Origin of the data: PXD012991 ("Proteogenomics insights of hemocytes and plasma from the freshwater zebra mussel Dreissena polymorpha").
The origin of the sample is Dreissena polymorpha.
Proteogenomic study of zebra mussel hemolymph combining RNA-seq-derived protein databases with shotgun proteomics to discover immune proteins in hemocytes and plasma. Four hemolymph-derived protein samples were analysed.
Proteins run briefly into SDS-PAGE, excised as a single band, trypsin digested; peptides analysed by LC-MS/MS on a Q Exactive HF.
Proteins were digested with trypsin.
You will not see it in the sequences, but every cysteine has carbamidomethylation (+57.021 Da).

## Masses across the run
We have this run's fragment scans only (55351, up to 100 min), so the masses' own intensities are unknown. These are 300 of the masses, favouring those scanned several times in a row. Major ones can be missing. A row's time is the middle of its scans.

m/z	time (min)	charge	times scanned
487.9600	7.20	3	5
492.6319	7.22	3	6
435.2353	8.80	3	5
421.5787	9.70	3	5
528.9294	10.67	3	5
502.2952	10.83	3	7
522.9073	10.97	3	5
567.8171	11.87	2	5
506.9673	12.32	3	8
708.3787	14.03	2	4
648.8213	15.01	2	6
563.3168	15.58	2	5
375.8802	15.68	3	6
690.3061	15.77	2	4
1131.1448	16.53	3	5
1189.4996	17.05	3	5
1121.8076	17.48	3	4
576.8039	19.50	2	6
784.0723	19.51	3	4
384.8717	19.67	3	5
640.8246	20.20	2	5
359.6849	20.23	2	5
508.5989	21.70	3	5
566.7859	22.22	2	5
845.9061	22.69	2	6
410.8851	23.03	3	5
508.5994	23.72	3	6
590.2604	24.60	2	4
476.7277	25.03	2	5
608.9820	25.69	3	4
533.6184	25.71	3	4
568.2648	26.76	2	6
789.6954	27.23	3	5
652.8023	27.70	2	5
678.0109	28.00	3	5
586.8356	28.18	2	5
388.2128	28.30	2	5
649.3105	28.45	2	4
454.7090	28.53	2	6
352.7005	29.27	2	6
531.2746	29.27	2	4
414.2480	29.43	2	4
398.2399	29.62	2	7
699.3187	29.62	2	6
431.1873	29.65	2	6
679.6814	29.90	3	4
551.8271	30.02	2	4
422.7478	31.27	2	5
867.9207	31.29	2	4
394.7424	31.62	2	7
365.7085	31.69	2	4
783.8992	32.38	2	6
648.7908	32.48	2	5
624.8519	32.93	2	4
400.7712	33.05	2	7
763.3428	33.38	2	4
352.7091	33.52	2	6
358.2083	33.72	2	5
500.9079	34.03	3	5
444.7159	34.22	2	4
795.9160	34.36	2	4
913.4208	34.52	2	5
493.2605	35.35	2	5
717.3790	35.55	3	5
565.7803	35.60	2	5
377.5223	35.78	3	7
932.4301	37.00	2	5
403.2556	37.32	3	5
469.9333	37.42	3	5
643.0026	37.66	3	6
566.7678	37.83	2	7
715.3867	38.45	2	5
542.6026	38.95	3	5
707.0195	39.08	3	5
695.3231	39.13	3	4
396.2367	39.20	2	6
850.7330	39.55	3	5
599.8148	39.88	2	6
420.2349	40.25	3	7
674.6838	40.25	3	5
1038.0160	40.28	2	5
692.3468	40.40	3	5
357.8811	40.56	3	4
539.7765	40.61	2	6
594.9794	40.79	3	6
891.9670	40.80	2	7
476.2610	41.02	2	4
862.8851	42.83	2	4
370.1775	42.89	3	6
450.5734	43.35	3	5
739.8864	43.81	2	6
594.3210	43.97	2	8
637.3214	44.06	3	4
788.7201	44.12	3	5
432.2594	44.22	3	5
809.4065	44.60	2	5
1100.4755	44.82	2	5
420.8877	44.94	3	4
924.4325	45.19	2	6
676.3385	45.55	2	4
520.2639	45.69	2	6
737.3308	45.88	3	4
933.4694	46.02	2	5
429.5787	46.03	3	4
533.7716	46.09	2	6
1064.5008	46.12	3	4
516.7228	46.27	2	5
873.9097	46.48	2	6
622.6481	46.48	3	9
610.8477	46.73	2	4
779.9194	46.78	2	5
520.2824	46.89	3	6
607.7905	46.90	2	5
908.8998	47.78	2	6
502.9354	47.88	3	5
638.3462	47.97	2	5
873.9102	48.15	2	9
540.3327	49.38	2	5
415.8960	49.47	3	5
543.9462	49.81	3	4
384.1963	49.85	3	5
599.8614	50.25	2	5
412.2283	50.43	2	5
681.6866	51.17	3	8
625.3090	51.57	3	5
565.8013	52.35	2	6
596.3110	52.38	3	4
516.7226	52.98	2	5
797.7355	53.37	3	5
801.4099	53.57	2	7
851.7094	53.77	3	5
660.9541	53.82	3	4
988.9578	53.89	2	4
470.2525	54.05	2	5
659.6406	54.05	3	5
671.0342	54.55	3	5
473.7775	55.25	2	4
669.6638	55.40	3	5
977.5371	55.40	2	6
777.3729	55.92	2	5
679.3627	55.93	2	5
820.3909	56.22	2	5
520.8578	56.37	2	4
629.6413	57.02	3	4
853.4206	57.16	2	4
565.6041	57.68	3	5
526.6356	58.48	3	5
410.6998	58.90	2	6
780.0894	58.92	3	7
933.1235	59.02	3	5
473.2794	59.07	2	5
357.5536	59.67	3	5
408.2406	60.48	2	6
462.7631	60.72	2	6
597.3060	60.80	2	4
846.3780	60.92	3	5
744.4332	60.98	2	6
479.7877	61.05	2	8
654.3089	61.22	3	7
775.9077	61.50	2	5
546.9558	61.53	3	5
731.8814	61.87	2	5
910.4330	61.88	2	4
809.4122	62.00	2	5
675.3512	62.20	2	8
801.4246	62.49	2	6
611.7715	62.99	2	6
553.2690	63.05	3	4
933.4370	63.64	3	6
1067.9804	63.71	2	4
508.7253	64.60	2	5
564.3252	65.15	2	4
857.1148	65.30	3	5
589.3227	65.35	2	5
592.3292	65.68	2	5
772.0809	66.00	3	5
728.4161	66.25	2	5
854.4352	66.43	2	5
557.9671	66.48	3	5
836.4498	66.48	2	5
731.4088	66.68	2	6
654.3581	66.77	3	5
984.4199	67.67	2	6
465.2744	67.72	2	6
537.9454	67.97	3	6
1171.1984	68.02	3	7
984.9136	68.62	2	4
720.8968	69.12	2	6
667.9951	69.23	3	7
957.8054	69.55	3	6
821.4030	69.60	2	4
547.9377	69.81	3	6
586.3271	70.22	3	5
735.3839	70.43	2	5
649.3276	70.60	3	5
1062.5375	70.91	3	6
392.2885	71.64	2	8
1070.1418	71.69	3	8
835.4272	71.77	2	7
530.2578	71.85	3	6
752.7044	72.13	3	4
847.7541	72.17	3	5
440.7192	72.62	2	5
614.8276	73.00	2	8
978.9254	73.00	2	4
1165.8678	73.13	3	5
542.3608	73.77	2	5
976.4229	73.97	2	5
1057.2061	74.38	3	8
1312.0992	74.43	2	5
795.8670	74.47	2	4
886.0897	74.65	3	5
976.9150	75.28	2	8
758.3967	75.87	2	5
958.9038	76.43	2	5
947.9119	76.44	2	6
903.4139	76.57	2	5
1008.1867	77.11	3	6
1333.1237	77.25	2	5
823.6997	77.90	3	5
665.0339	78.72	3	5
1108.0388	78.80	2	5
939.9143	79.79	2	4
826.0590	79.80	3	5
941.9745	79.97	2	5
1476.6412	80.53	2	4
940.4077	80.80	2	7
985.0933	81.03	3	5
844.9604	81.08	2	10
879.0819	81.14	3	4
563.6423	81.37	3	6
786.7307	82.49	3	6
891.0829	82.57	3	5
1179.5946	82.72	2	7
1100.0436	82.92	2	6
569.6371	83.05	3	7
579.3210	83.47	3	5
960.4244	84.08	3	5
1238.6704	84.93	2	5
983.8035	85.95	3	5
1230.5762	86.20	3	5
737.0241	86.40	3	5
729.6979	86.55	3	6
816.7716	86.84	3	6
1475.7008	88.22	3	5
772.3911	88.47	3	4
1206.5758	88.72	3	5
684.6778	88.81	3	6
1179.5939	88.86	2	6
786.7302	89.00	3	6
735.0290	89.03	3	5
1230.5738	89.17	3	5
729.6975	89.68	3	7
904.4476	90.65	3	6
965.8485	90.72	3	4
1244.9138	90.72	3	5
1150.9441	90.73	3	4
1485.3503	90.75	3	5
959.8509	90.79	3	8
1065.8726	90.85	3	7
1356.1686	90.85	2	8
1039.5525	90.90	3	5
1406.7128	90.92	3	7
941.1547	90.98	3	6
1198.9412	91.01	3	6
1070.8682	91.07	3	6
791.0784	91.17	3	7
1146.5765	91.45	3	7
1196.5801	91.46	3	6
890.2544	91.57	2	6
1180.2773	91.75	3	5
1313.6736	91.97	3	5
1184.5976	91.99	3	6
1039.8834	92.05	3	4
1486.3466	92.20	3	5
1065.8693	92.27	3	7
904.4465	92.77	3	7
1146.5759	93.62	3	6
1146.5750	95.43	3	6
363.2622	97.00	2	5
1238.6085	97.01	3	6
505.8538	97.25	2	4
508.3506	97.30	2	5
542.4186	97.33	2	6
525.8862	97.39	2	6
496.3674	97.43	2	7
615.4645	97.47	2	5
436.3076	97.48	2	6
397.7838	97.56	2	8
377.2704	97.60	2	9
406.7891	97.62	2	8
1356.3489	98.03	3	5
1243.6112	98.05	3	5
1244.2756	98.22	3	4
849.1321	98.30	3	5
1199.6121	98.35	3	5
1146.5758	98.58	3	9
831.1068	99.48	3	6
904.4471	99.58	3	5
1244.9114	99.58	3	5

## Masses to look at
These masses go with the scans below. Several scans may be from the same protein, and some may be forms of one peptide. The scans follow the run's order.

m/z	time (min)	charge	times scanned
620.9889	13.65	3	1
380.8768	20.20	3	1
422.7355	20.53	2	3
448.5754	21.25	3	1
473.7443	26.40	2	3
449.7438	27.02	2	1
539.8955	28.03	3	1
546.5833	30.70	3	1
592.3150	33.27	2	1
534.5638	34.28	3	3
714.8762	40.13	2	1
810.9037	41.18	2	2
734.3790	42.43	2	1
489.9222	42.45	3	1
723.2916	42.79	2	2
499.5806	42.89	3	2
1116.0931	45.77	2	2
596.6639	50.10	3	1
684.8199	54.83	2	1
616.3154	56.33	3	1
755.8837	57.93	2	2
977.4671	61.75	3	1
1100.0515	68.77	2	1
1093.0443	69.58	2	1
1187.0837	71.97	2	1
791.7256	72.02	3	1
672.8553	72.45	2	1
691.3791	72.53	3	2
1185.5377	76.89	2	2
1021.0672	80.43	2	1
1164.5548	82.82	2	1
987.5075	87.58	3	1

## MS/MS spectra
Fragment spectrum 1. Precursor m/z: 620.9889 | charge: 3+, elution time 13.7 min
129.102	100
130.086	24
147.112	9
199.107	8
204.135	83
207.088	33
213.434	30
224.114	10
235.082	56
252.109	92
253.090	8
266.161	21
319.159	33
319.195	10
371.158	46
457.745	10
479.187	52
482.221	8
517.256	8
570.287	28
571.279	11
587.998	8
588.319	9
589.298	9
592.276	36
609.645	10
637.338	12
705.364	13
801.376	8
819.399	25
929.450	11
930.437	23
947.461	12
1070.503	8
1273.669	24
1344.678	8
Leading candidate: HNHKAPTKQNLLCN(+0.98)GK, secure, 99%
From: VWFA domain-containing protein (DPMN_143807, A0A9D4JKC9)
What each peak is:
| m/z | ion |
|---|---|
| 129.102 | y1-H2O |
| 130.086 | y1-NH3 |
| 147.112 | y1 |
| 199.107 | internal-PT |
| 204.135 | y2 |
| 224.114 | a2 |
| 235.082 | b2-NH3 |
| 252.109 | b2 |
| 266.161 | internal-HK |
| 319.159 | y3 |
| 371.158 | b3-H2O |
| 457.745 | b8^2 |
| 479.187 | y4 |
| 517.256 | b4 |
| 570.287 | b5-H2O |
| 571.279 | b5-NH3 |
| 592.276 | y5 |
| 637.338 | y11^2 |
| 705.364 | y6 |
| 819.399 | y7 |
| 930.437 | y8-NH3 |
| 947.461 | y8 |
| 1273.669 | y11 |
| 1344.678 | y12 |

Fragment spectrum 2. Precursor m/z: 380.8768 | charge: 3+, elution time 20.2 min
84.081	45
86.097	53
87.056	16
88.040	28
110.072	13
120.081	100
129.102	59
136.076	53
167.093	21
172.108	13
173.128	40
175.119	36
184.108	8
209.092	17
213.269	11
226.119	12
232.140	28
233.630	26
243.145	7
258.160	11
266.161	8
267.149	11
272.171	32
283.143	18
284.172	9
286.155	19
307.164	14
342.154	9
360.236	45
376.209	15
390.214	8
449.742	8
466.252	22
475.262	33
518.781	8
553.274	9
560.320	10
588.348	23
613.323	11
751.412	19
Leading candidate: NKFYLDKGR, secure, 98%
From: VWFA domain-containing protein (DPMN_143807, A0A9D4JKC9)
What each peak is:
| m/z | ion |
|---|---|
| 84.081 | imm K-NH3 |
| 86.097 | imm L/I |
| 87.056 | a1 |
| 88.040 | imm D |
| 120.081 | imm F |
| 136.076 | imm Y |
| 172.108 | y3-NH3^2 |
| 175.119 | y1 |
| 226.119 | b2-NH3 |
| 232.140 | y2 |
| 243.145 | b2 |
| 360.236 | y3 |
| 376.209 | y6^2 |
| 390.214 | b3 |
| 449.742 | y7^2 |
| 475.262 | y4 |
| 553.274 | b4 |
| 588.348 | y5 |
| 751.412 | y6 |

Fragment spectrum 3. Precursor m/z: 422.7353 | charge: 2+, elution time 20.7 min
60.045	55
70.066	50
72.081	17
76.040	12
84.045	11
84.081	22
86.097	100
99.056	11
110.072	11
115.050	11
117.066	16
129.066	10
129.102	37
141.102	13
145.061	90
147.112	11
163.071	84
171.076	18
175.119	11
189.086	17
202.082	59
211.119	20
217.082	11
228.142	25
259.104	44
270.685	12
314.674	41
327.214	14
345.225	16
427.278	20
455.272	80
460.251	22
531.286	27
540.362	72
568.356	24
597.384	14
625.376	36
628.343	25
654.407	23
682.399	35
Leading candidate: ARVQIGGSG, secure, 99%
From: VWFA domain-containing protein (DPMN_143807, A0A9D4JKC9)
What each peak is:
| m/z | ion |
|---|---|
| 60.045 | imm S |
| 72.081 | imm V |
| 76.040 | y1 |
| 84.045 | imm Q-NH3 |
| 86.097 | imm L/I |
| 115.050 | internal-GG |
| 145.061 | y2-H2O |
| 163.071 | y2 |
| 202.082 | y3-H2O |
| 211.119 | b2-NH3 |
| 228.142 | b2 |
| 259.104 | y4-H2O |
| 327.214 | b3 |
| 427.278 | a4 |
| 455.272 | b4 |
| 540.362 | a5 |
| 568.356 | b5 |
| 597.384 | a6 |
| 625.376 | b6 |
| 654.407 | a7 |
| 682.399 | b7 |

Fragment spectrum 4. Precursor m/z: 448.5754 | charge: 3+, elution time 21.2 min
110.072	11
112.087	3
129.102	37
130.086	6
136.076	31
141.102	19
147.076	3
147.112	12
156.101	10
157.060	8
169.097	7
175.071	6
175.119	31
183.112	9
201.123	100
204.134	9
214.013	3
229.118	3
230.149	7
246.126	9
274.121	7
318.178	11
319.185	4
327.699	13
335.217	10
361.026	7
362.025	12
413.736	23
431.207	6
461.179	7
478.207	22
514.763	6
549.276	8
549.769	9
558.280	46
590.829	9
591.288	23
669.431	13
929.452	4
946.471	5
Leading candidate: APTKQNLLCNGK, secure, 99%
From: VWFA domain-containing protein (DPMN_143807, A0A9D4JKC9)
What each peak is:
| m/z | ion |
|---|---|
| 129.102 | y1-H2O |
| 130.086 | y1-NH3 |
| 141.102 | a2 |
| 147.112 | y1 |
| 169.097 | b2 |
| 204.134 | y2 |
| 318.178 | y3 |
| 461.179 | y4-NH3 |
| 478.207 | y4 |
| 591.288 | y5 |
| 929.452 | y8-NH3 |
| 946.471 | y8 |

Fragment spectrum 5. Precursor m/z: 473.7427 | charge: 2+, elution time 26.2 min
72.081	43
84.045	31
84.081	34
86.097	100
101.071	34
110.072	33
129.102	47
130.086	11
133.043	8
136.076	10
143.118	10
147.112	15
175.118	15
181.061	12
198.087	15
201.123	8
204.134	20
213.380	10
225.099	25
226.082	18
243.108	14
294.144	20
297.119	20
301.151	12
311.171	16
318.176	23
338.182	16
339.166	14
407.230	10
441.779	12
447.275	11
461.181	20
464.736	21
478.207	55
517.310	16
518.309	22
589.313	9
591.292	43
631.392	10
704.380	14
Compared with scan 4, this peptide measures about 397.23 Da lighter. The peaks in common include that scan's y1, y2, y3, y4 and y5.
Leading candidate: QNLLCNGK, secure, 99%
From: VWFA domain-containing protein (DPMN_143807, A0A9D4JKC9)
What each peak is:
| m/z | ion |
|---|---|
| 84.045 | imm Q-NH3 |
| 84.081 | imm K-NH3 |
| 86.097 | imm L/I |
| 101.071 | a1 |
| 129.102 | y1-H2O |
| 130.086 | y1-NH3 |
| 133.043 | imm C(cam) |
| 147.112 | y1 |
| 204.134 | y2 |
| 225.099 | b2-H2O |
| 226.082 | b2-NH3 |
| 243.108 | b2 |
| 301.151 | y3-NH3 |
| 318.176 | y3 |
| 338.182 | b3-H2O |
| 339.166 | b3-NH3 |
| 461.181 | y4-NH3 |
| 464.736 | parent-H2O^2 |
| 478.207 | y4 |
| 591.292 | y5 |
| 704.380 | y6 |

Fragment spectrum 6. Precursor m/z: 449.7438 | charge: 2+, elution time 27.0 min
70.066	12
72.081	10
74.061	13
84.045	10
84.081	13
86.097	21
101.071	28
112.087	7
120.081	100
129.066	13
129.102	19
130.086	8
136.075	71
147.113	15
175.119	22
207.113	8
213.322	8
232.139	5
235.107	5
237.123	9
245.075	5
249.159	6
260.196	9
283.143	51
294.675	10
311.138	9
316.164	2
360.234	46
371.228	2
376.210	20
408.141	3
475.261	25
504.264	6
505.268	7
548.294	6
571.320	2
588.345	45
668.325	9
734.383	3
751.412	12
Against scan 2, the neutral mass is about 242.14 Da lighter. Recurring here: that scan's y1, y2, y3, y4, y5, y6 and y6^2. Shifted by that mass: scan 2's b4 to 311.138 (b2 here).
Leading candidate: FYLDKGR, secure, 99%
From: VWFA domain-containing protein (DPMN_143807, A0A9D4JKC9)
What each peak is:
| m/z | ion |
|---|---|
| 84.081 | imm K-NH3 |
| 86.097 | imm L/I |
| 112.087 | imm R-NH3 |
| 120.081 | imm F |
| 136.075 | imm Y |
| 175.119 | y1 |
| 232.139 | y2 |
| 283.143 | a2 |
| 294.675 | y5^2 |
| 311.138 | b2 |
| 360.234 | y3 |
| 376.210 | y6^2 |
| 475.261 | y4 |
| 571.320 | y5-NH3 |
| 588.345 | y5 |
| 734.383 | y6-NH3 |
| 751.412 | y6 |

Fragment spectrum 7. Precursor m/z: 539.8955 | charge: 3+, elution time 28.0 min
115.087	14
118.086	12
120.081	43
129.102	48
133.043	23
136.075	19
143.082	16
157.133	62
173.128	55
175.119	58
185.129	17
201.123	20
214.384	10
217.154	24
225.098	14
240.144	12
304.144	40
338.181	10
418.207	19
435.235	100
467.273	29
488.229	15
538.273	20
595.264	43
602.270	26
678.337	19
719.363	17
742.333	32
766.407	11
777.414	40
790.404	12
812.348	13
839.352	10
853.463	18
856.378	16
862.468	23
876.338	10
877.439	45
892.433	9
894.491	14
Leading candidate: RM(+15.99)PSNCNFCPYR, secure, 99%
From: VWFA domain-containing protein (DPMN_143807, A0A9D4JKC9)
What each peak is:
| m/z | ion |
|---|---|
| 120.081 | imm F |
| 133.043 | imm C(cam) |
| 136.075 | imm Y |
| 175.119 | y1 |
| 240.144 | b2-CH4SO |
| 304.144 | b2 |
| 338.181 | y2 |
| 418.207 | y3-NH3 |
| 435.235 | y3 |
| 488.229 | b4 |
| 538.273 | b5-CH4SO |
| 595.264 | y4 |
| 602.270 | b5 |
| 742.333 | y5 |
| 812.348 | b7-CH4SO |
| 839.352 | y6-NH3 |
| 856.378 | y6 |
| 876.338 | b7 |

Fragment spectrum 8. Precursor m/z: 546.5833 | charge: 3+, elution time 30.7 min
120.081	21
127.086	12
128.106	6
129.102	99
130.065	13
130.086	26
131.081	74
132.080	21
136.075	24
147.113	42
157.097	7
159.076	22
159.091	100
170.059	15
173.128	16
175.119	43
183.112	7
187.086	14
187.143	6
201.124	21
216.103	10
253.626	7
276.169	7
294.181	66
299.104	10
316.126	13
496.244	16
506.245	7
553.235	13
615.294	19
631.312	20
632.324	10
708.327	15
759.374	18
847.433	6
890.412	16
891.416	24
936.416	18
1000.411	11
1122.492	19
Leading candidate: SAWEVM(+15.99)REHSDFK, probable, 90%
From: VWFA domain-containing protein (DPMN_143807, A0A9D4JKC9)
What each peak is:
| m/z | ion |
|---|---|
| 120.081 | imm F |
| 129.102 | y1-H2O |
| 130.086 | y1-NH3 |
| 131.081 | a2 |
| 147.113 | y1 |
| 159.076 | b2 |
| 159.091 | imm W |
| 276.169 | y2-H2O |
| 294.181 | y2 |
| 496.244 | y4 |
| 615.294 | y5-H2O |

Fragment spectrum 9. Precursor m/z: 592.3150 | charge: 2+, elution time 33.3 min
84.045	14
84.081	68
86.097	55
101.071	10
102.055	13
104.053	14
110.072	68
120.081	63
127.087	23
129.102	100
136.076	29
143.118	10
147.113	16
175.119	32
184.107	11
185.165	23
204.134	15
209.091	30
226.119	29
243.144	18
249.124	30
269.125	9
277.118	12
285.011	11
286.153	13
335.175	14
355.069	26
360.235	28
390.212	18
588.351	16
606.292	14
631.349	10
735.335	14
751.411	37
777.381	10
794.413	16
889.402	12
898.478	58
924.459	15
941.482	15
Leading candidate: NK(+43.01)FYLDKGR, outside chance, 25%; or NKFYLDK(+43.01)GR, outside chance, 20%; or something unlisted, uncertain, 55%
From: VWFA domain-containing protein (DPMN_143807, A0A9D4JKC9), if the peptide is right
What each peak is (best match):
| m/z | ion |
|---|---|
| 84.081 | imm K-NH3 |
| 86.097 | imm L/I |
| 120.081 | imm F |
| 136.076 | imm Y |
| 175.119 | y1 |
| 269.125 | b2-NH3 |
| 286.153 | b2 |
| 360.235 | y3 |
| 588.351 | y5 |
| 751.411 | y6 |
| 898.478 | y7 |

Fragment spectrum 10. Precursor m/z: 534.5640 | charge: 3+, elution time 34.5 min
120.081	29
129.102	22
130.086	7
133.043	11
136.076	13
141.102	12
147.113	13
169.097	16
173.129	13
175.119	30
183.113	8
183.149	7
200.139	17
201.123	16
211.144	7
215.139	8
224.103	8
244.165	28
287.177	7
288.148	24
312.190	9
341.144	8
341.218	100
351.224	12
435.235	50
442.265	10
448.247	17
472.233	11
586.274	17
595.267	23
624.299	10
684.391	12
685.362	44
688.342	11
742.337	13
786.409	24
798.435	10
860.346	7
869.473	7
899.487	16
Against scan 7, this peptide measures about 15.99 Da lighter. Recurring here: that scan's y1, y3, y4 and y5. Shifted by that mass: that scan's b2 to 288.148, b4 to 472.233, b5 to 586.274, b7 to 860.346.
Leading candidate: RMPSNCNFCPYR, secure, 99%
From: VWFA domain-containing protein (DPMN_143807, A0A9D4JKC9)
What each peak is:
| m/z | ion |
|---|---|
| 120.081 | imm F |
| 133.043 | imm C(cam) |
| 136.076 | imm Y |
| 175.119 | y1 |
| 288.148 | b2 |
| 435.235 | y3 |
| 472.233 | b4 |
| 586.274 | b5 |
| 595.267 | y4 |
| 742.337 | y5 |
| 860.346 | b7 |

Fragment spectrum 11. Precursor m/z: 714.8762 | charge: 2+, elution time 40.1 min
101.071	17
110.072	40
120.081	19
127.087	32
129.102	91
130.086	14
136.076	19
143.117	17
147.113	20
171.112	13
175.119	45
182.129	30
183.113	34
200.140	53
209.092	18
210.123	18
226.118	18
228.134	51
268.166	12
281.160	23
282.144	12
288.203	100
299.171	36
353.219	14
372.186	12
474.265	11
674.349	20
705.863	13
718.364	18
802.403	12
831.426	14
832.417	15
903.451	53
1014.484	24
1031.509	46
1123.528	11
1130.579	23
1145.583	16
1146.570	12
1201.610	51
Leading candidate: QVAVQTQAEADLR, secure, 99%
From: BAR domain-containing protein (DPMN_151353, A0A9D4J782)
What each peak is:
| m/z | ion |
|---|---|
| 101.071 | a1 |
| 143.117 | internal-VA-CO |
| 171.112 | internal-VA |
| 175.119 | y1 |
| 200.140 | a2 |
| 210.123 | b2-H2O |
| 228.134 | b2 |
| 281.160 | b3-H2O |
| 282.144 | b3-NH3 |
| 288.203 | y2 |
| 299.171 | b3 |
| 474.265 | y4 |
| 674.349 | y6 |
| 705.863 | parent-H2O^2 |
| 802.403 | y7 |
| 903.451 | y8 |
| 1014.484 | y9-NH3 |
| 1031.509 | y9 |
| 1123.528 | b11-H2O |
| 1130.579 | y10 |
| 1201.610 | y11 |

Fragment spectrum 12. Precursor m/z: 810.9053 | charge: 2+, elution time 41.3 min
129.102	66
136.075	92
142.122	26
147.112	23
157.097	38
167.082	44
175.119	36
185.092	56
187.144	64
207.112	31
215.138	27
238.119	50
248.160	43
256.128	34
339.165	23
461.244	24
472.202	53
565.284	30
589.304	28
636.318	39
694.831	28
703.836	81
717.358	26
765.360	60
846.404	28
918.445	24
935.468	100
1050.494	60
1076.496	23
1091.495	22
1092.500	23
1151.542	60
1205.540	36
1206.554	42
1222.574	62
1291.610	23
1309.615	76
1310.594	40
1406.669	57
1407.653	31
Leading candidate: LTPSATDGLEASTETK, secure, 99%
From: Uncharacterized protein (DPMN_015480, A0A9D4NB41)
What each peak is:
| m/z | ion |
|---|---|
| 129.102 | y1-H2O |
| 147.112 | y1 |
| 157.097 | internal-PS-CO |
| 167.082 | internal-PS-H2O |
| 185.092 | internal-PS |
| 187.144 | a2 |
| 215.138 | b2 |
| 238.119 | internal-PSA-H2O |
| 248.160 | y2 |
| 256.128 | internal-PSA |
| 472.202 | internal-PSATD |
| 565.284 | y5 |
| 636.318 | y6 |
| 694.831 | y14-H2O^2 |
| 703.836 | y14^2 |
| 765.360 | y7 |
| 918.445 | y9-NH3 |
| 935.468 | y9 |
| 1050.494 | y10 |
| 1151.542 | y11 |
| 1205.540 | y12-NH3 |
| 1206.554 | y12-NH3 13C |
| 1222.574 | y12 |
| 1291.610 | y13-H2O |
| 1309.615 | y13 |
| 1406.669 | y14 |

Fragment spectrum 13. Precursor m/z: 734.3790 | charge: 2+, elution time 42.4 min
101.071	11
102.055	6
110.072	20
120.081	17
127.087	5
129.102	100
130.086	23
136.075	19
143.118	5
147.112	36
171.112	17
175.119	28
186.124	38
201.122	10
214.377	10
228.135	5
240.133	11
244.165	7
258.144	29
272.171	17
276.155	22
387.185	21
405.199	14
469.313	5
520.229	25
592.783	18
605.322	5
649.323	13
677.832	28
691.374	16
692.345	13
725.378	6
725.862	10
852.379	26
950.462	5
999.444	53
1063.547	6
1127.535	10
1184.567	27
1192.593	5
Leading candidate: IGIGKFCSTVEEK, secure, 99%
From: VWFA domain-containing protein (DPMN_143807, A0A9D4JKC9)
What each peak is:
| m/z | ion |
|---|---|
| 102.055 | imm E |
| 120.081 | imm F |
| 129.102 | y1-H2O |
| 130.086 | y1-NH3 |
| 143.118 | a2 |
| 147.112 | y1 |
| 171.112 | b2 |
| 186.124 | internal-GK |
| 201.122 | internal-TV |
| 228.135 | internal-GIG |
| 258.144 | y2-H2O |
| 276.155 | y2 |
| 387.185 | y3-H2O |
| 405.199 | y3 |
| 469.313 | b5 |
| 592.783 | y10^2 |
| 605.322 | y5 |
| 649.323 | y11^2 |
| 677.832 | y12^2 |
| 692.345 | y6 |
| 725.378 | parent-H2O^2 |
| 725.862 | parent-NH3^2 |
| 852.379 | y7 |
| 999.444 | y8 |
| 1063.547 | b10 |
| 1127.535 | y9 |
| 1184.567 | y10 |
| 1192.593 | b11 |

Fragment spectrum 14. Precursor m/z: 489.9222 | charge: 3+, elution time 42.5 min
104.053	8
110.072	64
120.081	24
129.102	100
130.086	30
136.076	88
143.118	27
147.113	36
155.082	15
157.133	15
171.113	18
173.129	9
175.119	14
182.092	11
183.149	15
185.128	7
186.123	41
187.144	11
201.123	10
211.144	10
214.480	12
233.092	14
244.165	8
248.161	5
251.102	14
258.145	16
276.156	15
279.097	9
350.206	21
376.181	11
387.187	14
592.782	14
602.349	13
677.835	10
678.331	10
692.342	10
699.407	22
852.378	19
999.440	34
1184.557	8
Same neutral mass as scan 13, in a different charge state and at about the same time. The peaks in common include that scan's y1, y2, y6, y7, y8, y10, y10^2 and y12^2.
Leading candidate: IGIGKFCSTVEEK, secure, 99%
From: VWFA domain-containing protein (DPMN_143807, A0A9D4JKC9)
What each peak is:
| m/z | ion |
|---|---|
| 120.081 | imm F |
| 129.102 | y1-H2O |
| 130.086 | y1-NH3 |
| 143.118 | a2 |
| 147.113 | y1 |
| 171.113 | b2 |
| 258.145 | y2-H2O |
| 276.156 | y2 |
| 387.187 | y3-H2O |
| 592.782 | y10^2 |
| 677.835 | y12^2 |
| 678.331 | y12^2 13C |
| 692.342 | y6 |
| 852.378 | y7 |
| 999.440 | y8 |
| 1184.557 | y10 |

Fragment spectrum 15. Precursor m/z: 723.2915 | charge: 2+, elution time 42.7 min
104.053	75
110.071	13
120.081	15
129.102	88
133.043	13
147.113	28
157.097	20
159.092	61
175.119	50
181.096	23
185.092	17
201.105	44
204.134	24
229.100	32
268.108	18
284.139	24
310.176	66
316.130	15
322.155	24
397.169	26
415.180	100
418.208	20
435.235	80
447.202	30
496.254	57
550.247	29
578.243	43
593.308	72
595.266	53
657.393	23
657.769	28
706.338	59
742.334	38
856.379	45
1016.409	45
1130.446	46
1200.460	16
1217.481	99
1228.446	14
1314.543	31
Against scan 10, the neutral mass is about 156.10 Da lighter. Recurring here: scan 10's y1, y3, y4 and y5. Moved by the same mass: scan 10's b4 to 316.130 (b3 here).
Leading candidate: MPSNCNFCPYR, secure, 99%
From: VWFA domain-containing protein (DPMN_143807, A0A9D4JKC9)
What each peak is:
| m/z | ion |
|---|---|
| 104.053 | imm M |
| 120.081 | imm F |
| 133.043 | imm C(cam) |
| 157.097 | internal-PS-CO |
| 175.119 | y1 |
| 185.092 | internal-PS |
| 201.105 | a2 |
| 229.100 | b2 |
| 316.130 | b3 |
| 418.208 | y3-NH3 |
| 435.235 | y3 |
| 578.243 | y4-NH3 |
| 595.266 | y4 |
| 657.769 | y10^2 |
| 742.334 | y5 |
| 856.379 | y6 |
| 1016.409 | y7 |
| 1130.446 | y8 |
| 1200.460 | y9-NH3 |
| 1217.481 | y9 |
| 1314.543 | y10 |

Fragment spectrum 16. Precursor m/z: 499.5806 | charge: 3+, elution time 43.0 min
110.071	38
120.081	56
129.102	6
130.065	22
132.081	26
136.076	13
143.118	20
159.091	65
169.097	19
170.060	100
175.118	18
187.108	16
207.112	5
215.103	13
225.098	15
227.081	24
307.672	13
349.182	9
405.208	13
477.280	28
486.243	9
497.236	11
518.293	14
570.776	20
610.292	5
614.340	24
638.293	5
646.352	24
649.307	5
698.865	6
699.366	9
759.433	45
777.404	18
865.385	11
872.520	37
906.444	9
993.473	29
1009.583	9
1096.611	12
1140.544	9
Leading candidate: WGLFSEYHSSRK, secure, 99%
From: VWFA domain-containing protein (DPMN_143807, A0A9D4JKC9)
What each peak is:
| m/z | ion |
|---|---|
| 110.071 | imm H |
| 120.081 | imm F |
| 129.102 | y1-H2O |
| 136.076 | imm Y |
| 159.091 | imm W |
| 225.098 | internal-HS |
| 307.672 | y5^2 |
| 477.280 | y4 |
| 486.243 | b4-H2O |
| 497.236 | y8^2 |
| 570.776 | y9^2 |
| 614.340 | y5 |
| 777.404 | y6 |
| 865.385 | b7-H2O |
| 906.444 | y7 |
| 993.473 | y8 |
| 1140.544 | y9 |

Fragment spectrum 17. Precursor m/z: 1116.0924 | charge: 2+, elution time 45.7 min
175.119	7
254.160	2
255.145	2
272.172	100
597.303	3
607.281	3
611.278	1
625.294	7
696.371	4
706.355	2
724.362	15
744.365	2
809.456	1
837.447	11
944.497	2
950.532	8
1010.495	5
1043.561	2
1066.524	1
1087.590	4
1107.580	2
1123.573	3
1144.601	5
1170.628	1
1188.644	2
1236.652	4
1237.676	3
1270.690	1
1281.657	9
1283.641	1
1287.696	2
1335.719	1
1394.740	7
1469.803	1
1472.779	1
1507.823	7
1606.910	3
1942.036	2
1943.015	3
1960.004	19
Leading candidate: LASESHVIIHTVSISQAADPR, secure, 99%
From: VWFA domain-containing protein (DPMN_143807, A0A9D4JKC9)
What each peak is:
| m/z | ion |
|---|---|
| 175.119 | y1 |
| 254.160 | y2-H2O |
| 255.145 | y2-NH3 |
| 272.172 | y2 |
| 597.303 | a6 |
| 607.281 | b6-H2O |
| 625.294 | b6 |
| 696.371 | a7 |
| 706.355 | b7-H2O |
| 724.362 | b7 |
| 744.365 | y7 |
| 809.456 | a8 |
| 837.447 | b8 |
| 950.532 | b9 |
| 1087.590 | b10 |
| 1107.580 | parent-NH3^2 |
| 1144.601 | y11 |
| 1170.628 | b11-H2O |
| 1188.644 | b11 |
| 1281.657 | y12 |
| 1287.696 | b12 |
| 1394.740 | y13 |
| 1469.803 | b14-H2O |
| 1507.823 | y14 |
| 1960.004 | b19 |

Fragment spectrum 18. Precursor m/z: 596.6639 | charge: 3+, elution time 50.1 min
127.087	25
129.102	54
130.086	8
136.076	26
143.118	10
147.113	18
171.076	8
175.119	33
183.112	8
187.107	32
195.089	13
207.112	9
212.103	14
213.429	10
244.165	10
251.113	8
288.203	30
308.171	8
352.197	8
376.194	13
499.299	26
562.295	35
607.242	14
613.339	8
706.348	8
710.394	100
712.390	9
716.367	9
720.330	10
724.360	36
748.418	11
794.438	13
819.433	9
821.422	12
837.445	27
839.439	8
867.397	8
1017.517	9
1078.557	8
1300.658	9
Leading candidate: TLHATEALLQPNPNIR, secure, 99%
From: BAR domain-containing protein (DPMN_151353, A0A9D4J782)
What each peak is:
| m/z | ion |
|---|---|
| 175.119 | y1 |
| 212.103 | internal-PN |
| 288.203 | y2 |
| 352.197 | b3 |
| 499.299 | y4 |
| 613.339 | y5 |
| 706.348 | b7-H2O |
| 710.394 | y6 |
| 724.360 | b7 |
| 819.433 | b8-H2O |
| 821.422 | y7-NH3 |
| 837.445 | b8 |

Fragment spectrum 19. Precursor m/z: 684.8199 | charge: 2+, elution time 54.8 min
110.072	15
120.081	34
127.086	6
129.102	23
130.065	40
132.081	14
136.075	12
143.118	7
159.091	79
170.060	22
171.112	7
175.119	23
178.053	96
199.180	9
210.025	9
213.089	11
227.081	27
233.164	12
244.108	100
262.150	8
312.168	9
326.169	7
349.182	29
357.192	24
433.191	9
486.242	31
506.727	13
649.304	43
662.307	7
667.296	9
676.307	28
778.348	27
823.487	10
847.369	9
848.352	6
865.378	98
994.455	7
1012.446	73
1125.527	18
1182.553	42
Against scan 16, this peptide measures about 128.09 Da lighter. Moved by the same mass: that scan's y4 to 349.182 (y3 here), y5 to 486.242 (y4 here), y6 to 649.304 (y5 here), y7 to 778.348 (y6 here), y8 to 865.378 (y7 here).
Leading candidate: WGLFSEYHSSR, secure, 99%
From: VWFA domain-containing protein (DPMN_143807, A0A9D4JKC9)
What each peak is:
| m/z | ion |
|---|---|
| 110.072 | imm H |
| 120.081 | imm F |
| 136.075 | imm Y |
| 143.118 | internal-GL-CO |
| 159.091 | imm W |
| 171.112 | internal-GL |
| 175.119 | y1 |
| 244.108 | b2 |
| 262.150 | y2 |
| 349.182 | y3 |
| 357.192 | b3 |
| 433.191 | y7^2 |
| 486.242 | y4 |
| 506.727 | y8^2 |
| 649.304 | y5 |
| 676.307 | parent-NH3^2 |
| 778.348 | y6 |
| 847.369 | y7-H2O |
| 848.352 | y7-NH3 |
| 865.378 | y7 |
| 1012.446 | y8 |
| 1125.527 | y9 |
| 1182.553 | y10 |

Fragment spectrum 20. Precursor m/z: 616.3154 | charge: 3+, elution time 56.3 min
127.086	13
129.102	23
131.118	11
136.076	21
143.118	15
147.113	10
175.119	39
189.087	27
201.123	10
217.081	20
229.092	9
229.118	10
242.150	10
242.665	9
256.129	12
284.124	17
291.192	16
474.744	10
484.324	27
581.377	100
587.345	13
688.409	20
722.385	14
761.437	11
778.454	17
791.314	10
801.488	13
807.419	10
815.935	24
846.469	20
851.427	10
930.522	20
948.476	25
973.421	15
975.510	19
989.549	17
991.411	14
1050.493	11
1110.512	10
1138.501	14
Leading candidate: SESSERDLSFQPPVLR, probable, 90%
From: Uncharacterized protein (DPMN_015480, A0A9D4NB41)
What each peak is:
| m/z | ion |
|---|---|
| 175.119 | y1 |
| 189.087 | a2 |
| 201.123 | internal-LS |
| 217.081 | b2 |
| 229.118 | internal-DL |
| 242.665 | y4^2 |
| 291.192 | y5^2 |
| 484.324 | y4 |
| 581.377 | y5 |
| 791.314 | b7 |
| 807.419 | y14-NH3^2 |
| 815.935 | y14^2 |
| 973.421 | b9-H2O |
| 1110.512 | a10 |
| 1138.501 | b10 |

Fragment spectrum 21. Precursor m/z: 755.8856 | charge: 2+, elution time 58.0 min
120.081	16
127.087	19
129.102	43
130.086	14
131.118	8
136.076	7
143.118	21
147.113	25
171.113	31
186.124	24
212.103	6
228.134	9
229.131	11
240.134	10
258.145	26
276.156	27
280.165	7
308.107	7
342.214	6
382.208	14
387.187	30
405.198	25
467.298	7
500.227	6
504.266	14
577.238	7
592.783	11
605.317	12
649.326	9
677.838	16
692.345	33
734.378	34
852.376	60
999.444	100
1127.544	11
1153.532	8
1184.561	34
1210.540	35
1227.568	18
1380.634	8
Leading candidate: unassigned

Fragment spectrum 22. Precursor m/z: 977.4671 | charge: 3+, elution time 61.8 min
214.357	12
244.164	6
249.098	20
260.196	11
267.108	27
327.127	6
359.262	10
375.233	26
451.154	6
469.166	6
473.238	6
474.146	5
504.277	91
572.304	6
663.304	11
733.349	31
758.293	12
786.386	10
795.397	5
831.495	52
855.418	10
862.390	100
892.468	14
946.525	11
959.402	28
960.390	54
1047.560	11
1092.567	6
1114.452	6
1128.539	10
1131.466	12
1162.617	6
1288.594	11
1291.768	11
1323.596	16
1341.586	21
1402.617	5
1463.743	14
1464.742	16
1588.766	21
Leading candidate: EHSDFKN(+0.98)GNTPLPDNTNTDPEFVVLK at M+1, favoured, 80%; or EHSDFKNGN(+0.98)TPLPDNTNTDPEFVVLK at M+1, outside chance, 10%
From: VWFA domain-containing protein (DPMN_143807, A0A9D4JKC9)
What each peak is (best match):
| m/z | ion |
|---|---|
| 249.098 | b2-H2O |
| 260.196 | y2 |
| 267.108 | b2 |
| 327.127 | internal-PDN |
| 359.262 | y3 |
| 451.154 | b4-H2O |
| 469.166 | b4 |
| 473.238 | internal-PEFV |
| 572.304 | y10-H2O^2 |
| 786.386 | y14-NH3^2 |
| 831.495 | y7 |
| 946.525 | y8 |
| 1047.560 | y9 |
| 1114.452 | b10-NH3 |
| 1131.466 | b10 |
| 1323.596 | b12-H2O |
| 1341.586 | b12 |
| 1588.766 | y14 |

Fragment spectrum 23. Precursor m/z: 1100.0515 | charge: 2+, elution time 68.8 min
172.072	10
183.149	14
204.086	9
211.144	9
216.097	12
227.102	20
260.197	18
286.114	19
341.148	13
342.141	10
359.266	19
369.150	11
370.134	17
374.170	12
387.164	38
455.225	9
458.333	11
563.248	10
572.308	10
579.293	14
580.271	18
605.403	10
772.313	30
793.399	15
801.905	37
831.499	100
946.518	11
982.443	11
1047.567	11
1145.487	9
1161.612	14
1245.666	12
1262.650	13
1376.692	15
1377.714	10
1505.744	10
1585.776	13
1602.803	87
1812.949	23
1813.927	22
Leading candidate: no peptide assigned

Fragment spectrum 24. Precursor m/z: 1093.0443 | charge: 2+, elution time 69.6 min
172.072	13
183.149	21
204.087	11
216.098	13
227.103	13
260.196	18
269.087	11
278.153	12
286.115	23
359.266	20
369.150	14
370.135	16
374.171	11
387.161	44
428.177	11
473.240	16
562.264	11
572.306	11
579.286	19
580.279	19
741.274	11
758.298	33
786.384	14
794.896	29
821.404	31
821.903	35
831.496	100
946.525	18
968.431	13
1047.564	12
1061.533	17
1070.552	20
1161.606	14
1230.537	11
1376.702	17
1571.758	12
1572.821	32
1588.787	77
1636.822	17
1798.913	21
Leading candidate: NGNTPLPDNTNTDPEFVVLK, secure, 99%
From: VWFA domain-containing protein (DPMN_143807, A0A9D4JKC9)
What each peak is:
| m/z | ion |
|---|---|
| 172.072 | b2 |
| 216.098 | internal-NT |
| 227.103 | internal-PE |
| 260.196 | y2 |
| 269.087 | b3-NH3 |
| 286.115 | b3 |
| 359.266 | y3 |
| 369.150 | b4-H2O |
| 370.135 | b4-NH3 |
| 374.171 | internal-PEF |
| 387.161 | b4 |
| 428.177 | internal-PDNT |
| 473.240 | internal-PEFV |
| 572.306 | y10-H2O^2 |
| 579.286 | b6-H2O |
| 580.279 | b6-NH3 |
| 786.384 | y14-NH3^2 |
| 794.896 | y14^2 |
| 831.496 | y7 |
| 946.525 | y8 |
| 1047.564 | y9 |
| 1161.606 | y10 |
| 1376.702 | y12 |
| 1571.758 | y14-NH3 |
| 1588.787 | y14 |
| 1798.913 | y16 |

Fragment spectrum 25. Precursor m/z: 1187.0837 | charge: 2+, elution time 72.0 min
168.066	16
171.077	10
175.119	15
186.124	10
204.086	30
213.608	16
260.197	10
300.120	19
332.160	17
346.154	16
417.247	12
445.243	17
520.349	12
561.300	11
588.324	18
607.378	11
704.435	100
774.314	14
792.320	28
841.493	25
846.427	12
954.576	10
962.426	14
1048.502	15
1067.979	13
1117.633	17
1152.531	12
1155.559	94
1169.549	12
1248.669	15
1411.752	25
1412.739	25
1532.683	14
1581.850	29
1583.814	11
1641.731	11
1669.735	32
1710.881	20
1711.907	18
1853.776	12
Leading candidate: STECGKEGLYMYLHPSFLLK, secure, 99%
From: VWFA domain-containing protein (DPMN_143807, A0A9D4JKC9)
What each peak is:
| m/z | ion |
|---|---|
| 171.077 | b2-H2O |
| 186.124 | internal-GK |
| 260.197 | y2 |
| 300.120 | b3-H2O |
| 332.160 | internal-PSF |
| 346.154 | internal-CGK |
| 445.243 | internal-PSFL |
| 520.349 | y4 |
| 607.378 | y5 |
| 704.435 | y6 |
| 774.314 | b7-H2O |
| 792.320 | b7 |
| 841.493 | y7 |
| 954.576 | y8 |
| 962.426 | b9 |
| 1117.633 | y9 |
| 1411.752 | y11 |
| 1532.683 | b13 |
| 1581.850 | y13 |
| 1641.731 | a14 |
| 1669.735 | b14 |
| 1710.881 | y14 |

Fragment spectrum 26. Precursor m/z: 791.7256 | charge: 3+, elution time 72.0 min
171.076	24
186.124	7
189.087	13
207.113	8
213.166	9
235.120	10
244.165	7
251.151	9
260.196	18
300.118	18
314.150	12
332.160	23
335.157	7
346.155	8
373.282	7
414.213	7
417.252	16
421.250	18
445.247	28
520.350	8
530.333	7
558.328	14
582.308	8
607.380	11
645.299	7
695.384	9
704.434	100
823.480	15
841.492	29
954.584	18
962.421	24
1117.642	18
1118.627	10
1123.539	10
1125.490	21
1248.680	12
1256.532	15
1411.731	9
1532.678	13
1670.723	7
The same neutral mass as scan 25, in a different charge state and at about the same time. Recurring here: that scan's y2, y4, y5, y6, y7, y8, y9 and y11.
Leading candidate: STECGKEGLYMYLHPSFLLK, secure, 99%
From: VWFA domain-containing protein (DPMN_143807, A0A9D4JKC9)
What each peak is:
| m/z | ion |
|---|---|
| 171.076 | b2-H2O |
| 186.124 | internal-GK |
| 189.087 | b2 |
| 235.120 | internal-HP |
| 251.151 | internal-LH |
| 260.196 | y2 |
| 300.118 | b3-H2O |
| 314.150 | internal-PSF-H2O |
| 332.160 | internal-PSF |
| 346.155 | internal-CGK |
| 373.282 | y3 |
| 414.213 | internal-YLH |
| 421.250 | y7^2 |
| 445.247 | internal-PSFL |
| 520.350 | y4 |
| 558.328 | internal-PSFLL |
| 607.380 | y5 |
| 704.434 | y6 |
| 823.480 | y7-H2O |
| 841.492 | y7 |
| 954.584 | y8 |
| 962.421 | b9 |
| 1117.642 | y9 |
| 1125.490 | b10 |
| 1248.680 | y10 |
| 1256.532 | b11 |
| 1411.731 | y11 |
| 1532.678 | b13 |

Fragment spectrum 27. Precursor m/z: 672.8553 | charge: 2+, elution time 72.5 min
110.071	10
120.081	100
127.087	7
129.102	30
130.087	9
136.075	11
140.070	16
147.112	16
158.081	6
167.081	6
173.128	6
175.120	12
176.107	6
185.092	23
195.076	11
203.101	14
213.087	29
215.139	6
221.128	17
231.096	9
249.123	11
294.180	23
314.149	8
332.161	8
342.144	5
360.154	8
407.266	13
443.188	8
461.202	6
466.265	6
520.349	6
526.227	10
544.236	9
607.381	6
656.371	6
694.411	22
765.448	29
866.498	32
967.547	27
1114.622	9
Leading candidate: ETFTTASSLLFK, secure, 99%
From: VWFA domain-containing protein (DPMN_143807, A0A9D4JKC9)
What each peak is:
| m/z | ion |
|---|---|
| 120.081 | imm F |
| 129.102 | y1-H2O |
| 130.087 | y1-NH3 |
| 147.112 | y1 |
| 203.101 | a2 |
| 213.087 | b2-H2O |
| 221.128 | internal-TF-CO |
| 231.096 | b2 |
| 249.123 | internal-TF |
| 294.180 | y2 |
| 360.154 | b3-H2O |
| 407.266 | y3 |
| 461.202 | b4-H2O |
| 520.349 | y4 |
| 607.381 | y5 |
| 694.411 | y6 |
| 765.448 | y7 |
| 866.498 | y8 |
| 967.547 | y9 |
| 1114.622 | y10 |

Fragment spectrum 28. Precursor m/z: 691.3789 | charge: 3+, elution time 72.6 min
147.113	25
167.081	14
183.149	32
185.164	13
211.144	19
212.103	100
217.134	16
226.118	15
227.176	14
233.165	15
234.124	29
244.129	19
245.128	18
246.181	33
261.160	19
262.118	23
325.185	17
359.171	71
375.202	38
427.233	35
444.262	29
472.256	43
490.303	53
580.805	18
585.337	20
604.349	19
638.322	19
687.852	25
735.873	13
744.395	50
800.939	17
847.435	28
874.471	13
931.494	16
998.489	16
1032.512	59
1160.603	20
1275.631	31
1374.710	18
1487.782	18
Leading candidate: LPNFILVDKGQNENPFVK, secure, 99%
From: VWFA domain-containing protein (DPMN_143807, A0A9D4JKC9)
What each peak is:
| m/z | ion |
|---|---|
| 147.113 | y1 |
| 183.149 | a2 |
| 211.144 | b2 |
| 212.103 | internal-PN |
| 217.134 | internal-PF-CO |
| 227.176 | internal-IL |
| 233.165 | internal-FI-CO |
| 234.124 | internal-NF-CO |
| 244.129 | internal-DK |
| 245.128 | internal-PF |
| 246.181 | y2 |
| 261.160 | internal-FI |
| 262.118 | internal-NF |
| 325.185 | b3 |
| 359.171 | internal-PNF |
| 375.202 | internal-NFI |
| 444.262 | a4 |
| 472.256 | b4 |
| 490.303 | y4 |
| 580.805 | y10^2 |
| 585.337 | b5 |
| 604.349 | y5 |
| 638.322 | y11^2 |
| 687.852 | y12^2 |
| 735.873 | y13-NH3^2 |
| 744.395 | y13^2 |
| 800.939 | y14^2 |
| 847.435 | y7 |
| 874.471 | y15^2 |
| 931.494 | y16^2 |
| 1032.512 | y9 |
| 1160.603 | y10 |
| 1275.631 | y11 |
| 1374.710 | y12 |
| 1487.782 | y13 |

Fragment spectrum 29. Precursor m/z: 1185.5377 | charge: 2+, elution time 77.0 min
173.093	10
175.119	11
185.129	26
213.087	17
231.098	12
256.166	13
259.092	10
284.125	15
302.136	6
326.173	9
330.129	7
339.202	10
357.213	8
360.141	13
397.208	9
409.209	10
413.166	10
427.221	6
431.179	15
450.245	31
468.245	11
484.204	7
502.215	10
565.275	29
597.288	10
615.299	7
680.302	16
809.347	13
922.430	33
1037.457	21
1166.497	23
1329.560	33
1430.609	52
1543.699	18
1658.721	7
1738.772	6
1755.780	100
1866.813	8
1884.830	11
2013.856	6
Leading candidate: AIATEEPDITYEDLEDDFQR, secure, 99%
From: VWFA domain-containing protein (DPMN_143807, A0A9D4JKC9)
What each peak is:
| m/z | ion |
|---|---|
| 173.093 | internal-AT |
| 175.119 | y1 |
| 185.129 | b2 |
| 213.087 | internal-PD |
| 231.098 | internal-TE |
| 256.166 | b3 |
| 259.092 | internal-EE |
| 284.125 | internal-ATE-H2O |
| 302.136 | internal-ATE |
| 326.173 | internal-PDI |
| 339.202 | b4-H2O |
| 357.213 | b4 |
| 360.141 | internal-TEE |
| 427.221 | internal-PDIT |
| 431.179 | internal-ATEE |
| 450.245 | y3 |
| 468.245 | b5-H2O |
| 565.275 | y4 |
| 597.288 | b6-H2O |
| 615.299 | b6 |
| 680.302 | y5 |
| 809.347 | y6 |
| 922.430 | y7 |
| 1037.457 | y8 |
| 1166.497 | y9 |
| 1329.560 | y10 |
| 1430.609 | y11 |
| 1543.699 | y12 |
| 1658.721 | y13 |
| 1755.780 | y14 |
| 1866.813 | y15-H2O |
| 1884.830 | y15 |
| 2013.856 | y16 |

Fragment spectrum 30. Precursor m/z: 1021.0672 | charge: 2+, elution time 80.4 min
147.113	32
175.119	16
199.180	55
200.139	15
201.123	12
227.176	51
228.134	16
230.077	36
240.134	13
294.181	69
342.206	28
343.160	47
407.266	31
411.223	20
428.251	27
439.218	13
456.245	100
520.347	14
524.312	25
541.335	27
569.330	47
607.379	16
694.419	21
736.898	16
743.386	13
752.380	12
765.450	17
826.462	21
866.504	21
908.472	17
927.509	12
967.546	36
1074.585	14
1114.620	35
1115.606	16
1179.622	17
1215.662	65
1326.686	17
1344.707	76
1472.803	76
Compared with scan 27, this peptide measures about 696.42 Da heavier. Recurring here: scan 27's y3, y4, y5, y6, y7, y8, y9 and y10. Moved by the same mass: that scan's b2 to 927.509 (b8 here).
Leading candidate: IIDNIKETFTTASSLLFK, secure, 99%
From: VWFA domain-containing protein (DPMN_143807, A0A9D4JKC9)
What each peak is:
| m/z | ion |
|---|---|
| 147.113 | y1 |
| 199.180 | a2 |
| 200.139 | internal-NI-CO |
| 201.123 | internal-SL |
| 227.176 | b2 |
| 228.134 | internal-NI |
| 230.077 | internal-DN |
| 294.181 | y2 |
| 342.206 | b3 |
| 343.160 | internal-IDN |
| 407.266 | y3 |
| 428.251 | a4 |
| 439.218 | b4-NH3 |
| 456.245 | b4 |
| 520.347 | y4 |
| 541.335 | a5 |
| 569.330 | b5 |
| 607.379 | y5 |
| 694.419 | y6 |
| 736.898 | y13^2 |
| 752.380 | b14-H2O^2 |
| 765.450 | y7 |
| 826.462 | b7 |
| 866.504 | y8 |
| 927.509 | b8 |
| 967.546 | y9 |
| 1074.585 | b9 |
| 1114.620 | y10 |
| 1215.662 | y11 |
| 1326.686 | y12-H2O |
| 1344.707 | y12 |
| 1472.803 | y13 |

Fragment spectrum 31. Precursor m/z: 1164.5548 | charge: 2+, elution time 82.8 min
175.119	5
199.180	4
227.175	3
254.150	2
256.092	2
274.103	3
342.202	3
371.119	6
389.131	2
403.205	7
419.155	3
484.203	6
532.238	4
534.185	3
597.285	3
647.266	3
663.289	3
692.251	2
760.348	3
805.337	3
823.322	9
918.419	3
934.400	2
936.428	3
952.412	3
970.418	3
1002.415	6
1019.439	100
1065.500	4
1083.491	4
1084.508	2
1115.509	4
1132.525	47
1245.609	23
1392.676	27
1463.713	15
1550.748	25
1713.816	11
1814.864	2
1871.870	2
Leading candidate: ILDDGTYSAFILPVCMENNR, secure, 99%
From: VWFA domain-containing protein (DPMN_143807, A0A9D4JKC9)
What each peak is:
| m/z | ion |
|---|---|
| 175.119 | y1 |
| 199.180 | a2 |
| 227.175 | b2 |
| 256.092 | internal-DGT-H2O |
| 274.103 | internal-DGT |
| 342.202 | b3 |
| 389.131 | internal-DDGT |
| 403.205 | y3 |
| 597.285 | b6-H2O |
| 663.289 | y5 |
| 760.348 | b7-H2O |
| 823.322 | y6 |
| 918.419 | b9-H2O |
| 936.428 | b9 |
| 1002.415 | y8-NH3 |
| 1019.439 | y8 |
| 1065.500 | b10-H2O |
| 1083.491 | b10 |
| 1115.509 | y9-NH3 |
| 1132.525 | y9 |
| 1245.609 | y10 |
| 1392.676 | y11 |
| 1463.713 | y12 |
| 1550.748 | y13 |
| 1713.816 | y14 |
| 1814.864 | y15 |
| 1871.870 | y16 |

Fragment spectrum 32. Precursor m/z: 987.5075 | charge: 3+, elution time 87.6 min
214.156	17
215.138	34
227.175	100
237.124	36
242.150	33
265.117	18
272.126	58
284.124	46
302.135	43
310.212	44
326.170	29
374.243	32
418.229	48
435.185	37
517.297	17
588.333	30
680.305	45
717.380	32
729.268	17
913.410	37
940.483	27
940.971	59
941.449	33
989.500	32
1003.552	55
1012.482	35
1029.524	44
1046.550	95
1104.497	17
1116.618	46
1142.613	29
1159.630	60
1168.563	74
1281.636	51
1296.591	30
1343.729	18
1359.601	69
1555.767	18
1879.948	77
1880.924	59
Leading candidate: TSTYIVDSVLPLDSWLGVVCFDEKSK at M+2, uncertain, 60%; or something unlisted, uncertain, 40%
From: VWFA domain-containing protein (DPMN_143807, A0A9D4JKC9), if the peptide is right
What each peak is:
| m/z | ion |
|---|---|
| 272.126 | b3-H2O |
| 284.124 | internal-VDS-H2O |
| 302.135 | internal-VDS |
| 310.212 | internal-VLP |
| 435.185 | b4-H2O |
| 913.410 | y7 |
| 940.483 | y16^2 |
| 1012.482 | y8 |
| 1046.550 | y18^2 |
| 1168.563 | y10 |
| 1281.636 | y11 |
| 1879.948 | y16 |

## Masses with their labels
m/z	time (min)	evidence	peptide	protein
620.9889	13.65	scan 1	HNHKAPTKQNLLCN(+0.98)GK	VWFA domain-containing protein (A0A9D4JKC9)
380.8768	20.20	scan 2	NKFYLDKGR	VWFA domain-containing protein (A0A9D4JKC9)
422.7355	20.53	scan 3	ARVQIGGSG	VWFA domain-containing protein (A0A9D4JKC9)
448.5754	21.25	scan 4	APTKQNLLCNGK	VWFA domain-containing protein (A0A9D4JKC9)
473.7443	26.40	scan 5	QNLLCNGK	VWFA domain-containing protein (A0A9D4JKC9)
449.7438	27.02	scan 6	FYLDKGR	VWFA domain-containing protein (A0A9D4JKC9)
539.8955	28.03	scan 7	RM(+15.99)PSNCNFCPYR	VWFA domain-containing protein (A0A9D4JKC9)
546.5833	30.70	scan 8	SAWEVM(+15.99)REHSDFK	VWFA domain-containing protein (A0A9D4JKC9)
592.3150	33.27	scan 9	NK(+43.01)FYLDKGR (only a guess)	VWFA domain-containing protein (A0A9D4JKC9), if the peptide is right
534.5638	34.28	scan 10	RMPSNCNFCPYR	VWFA domain-containing protein (A0A9D4JKC9)
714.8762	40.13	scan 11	QVAVQTQAEADLR	BAR domain-containing protein (A0A9D4J782)
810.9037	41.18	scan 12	LTPSATDGLEASTETK	Uncharacterized protein (A0A9D4NB41)
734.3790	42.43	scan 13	IGIGKFCSTVEEK	VWFA domain-containing protein (A0A9D4JKC9)
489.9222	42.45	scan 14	IGIGKFCSTVEEK	VWFA domain-containing protein (A0A9D4JKC9)
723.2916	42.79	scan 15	MPSNCNFCPYR	VWFA domain-containing protein (A0A9D4JKC9)
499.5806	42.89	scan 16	WGLFSEYHSSRK	VWFA domain-containing protein (A0A9D4JKC9)
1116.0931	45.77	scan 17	LASESHVIIHTVSISQAADPR	VWFA domain-containing protein (A0A9D4JKC9)
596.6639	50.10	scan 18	TLHATEALLQPNPNIR	BAR domain-containing protein (A0A9D4J782)
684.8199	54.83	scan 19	WGLFSEYHSSR	VWFA domain-containing protein (A0A9D4JKC9)
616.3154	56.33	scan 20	SESSERDLSFQPPVLR	Uncharacterized protein (A0A9D4NB41)
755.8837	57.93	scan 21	unknown	-
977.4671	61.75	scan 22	EHSDFKN(+0.98)GNTPLPDNTNTDPEFVVLK at M+1 (uncertain)	VWFA domain-containing protein (A0A9D4JKC9)
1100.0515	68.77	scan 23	unknown	-
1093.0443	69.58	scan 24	NGNTPLPDNTNTDPEFVVLK	VWFA domain-containing protein (A0A9D4JKC9)
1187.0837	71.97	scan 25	STECGKEGLYMYLHPSFLLK	VWFA domain-containing protein (A0A9D4JKC9)
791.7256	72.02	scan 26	STECGKEGLYMYLHPSFLLK	VWFA domain-containing protein (A0A9D4JKC9)
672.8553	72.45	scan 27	ETFTTASSLLFK	VWFA domain-containing protein (A0A9D4JKC9)
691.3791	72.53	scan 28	LPNFILVDKGQNENPFVK	VWFA domain-containing protein (A0A9D4JKC9)
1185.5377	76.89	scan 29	AIATEEPDITYEDLEDDFQR	VWFA domain-containing protein (A0A9D4JKC9)
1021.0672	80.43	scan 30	IIDNIKETFTTASSLLFK	VWFA domain-containing protein (A0A9D4JKC9)
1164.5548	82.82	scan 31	ILDDGTYSAFILPVCMENNR	VWFA domain-containing protein (A0A9D4JKC9)
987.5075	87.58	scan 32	TSTYIVDSVLPLDSWLGVVCFDEKSK at M+2 (uncertain)	VWFA domain-containing protein (A0A9D4JKC9), if the peptide is right

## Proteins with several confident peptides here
- Scans 1, 2, 3, 4, 5, 6, 7, 8, 10, 13, 14, 15, 16, 17, 19, 22, 24, 25, 26, 27, 28, 29, 30 and 31: 21 peptides of VWFA domain-containing protein (DPMN_143807, A0A9D4JKC9). These scans cover residues 43-60, 93-130, 152-172, 186-198, 207-218, 252-300, 427-447, 651-670 and 684-712 of its 908 residues. Scans 9 and 32 may belong here too.
- Scans 11 and 18: 2 peptides of BAR domain-containing protein (DPMN_151353, A0A9D4J782). These scans cover residues 61-76 and 186-198 of its 255 residues.
- Scans 12 and 20: 2 peptides of Uncharacterized protein (DPMN_015480, A0A9D4NB41). These scans cover residues 562-577 and 667-682 of its 904 residues.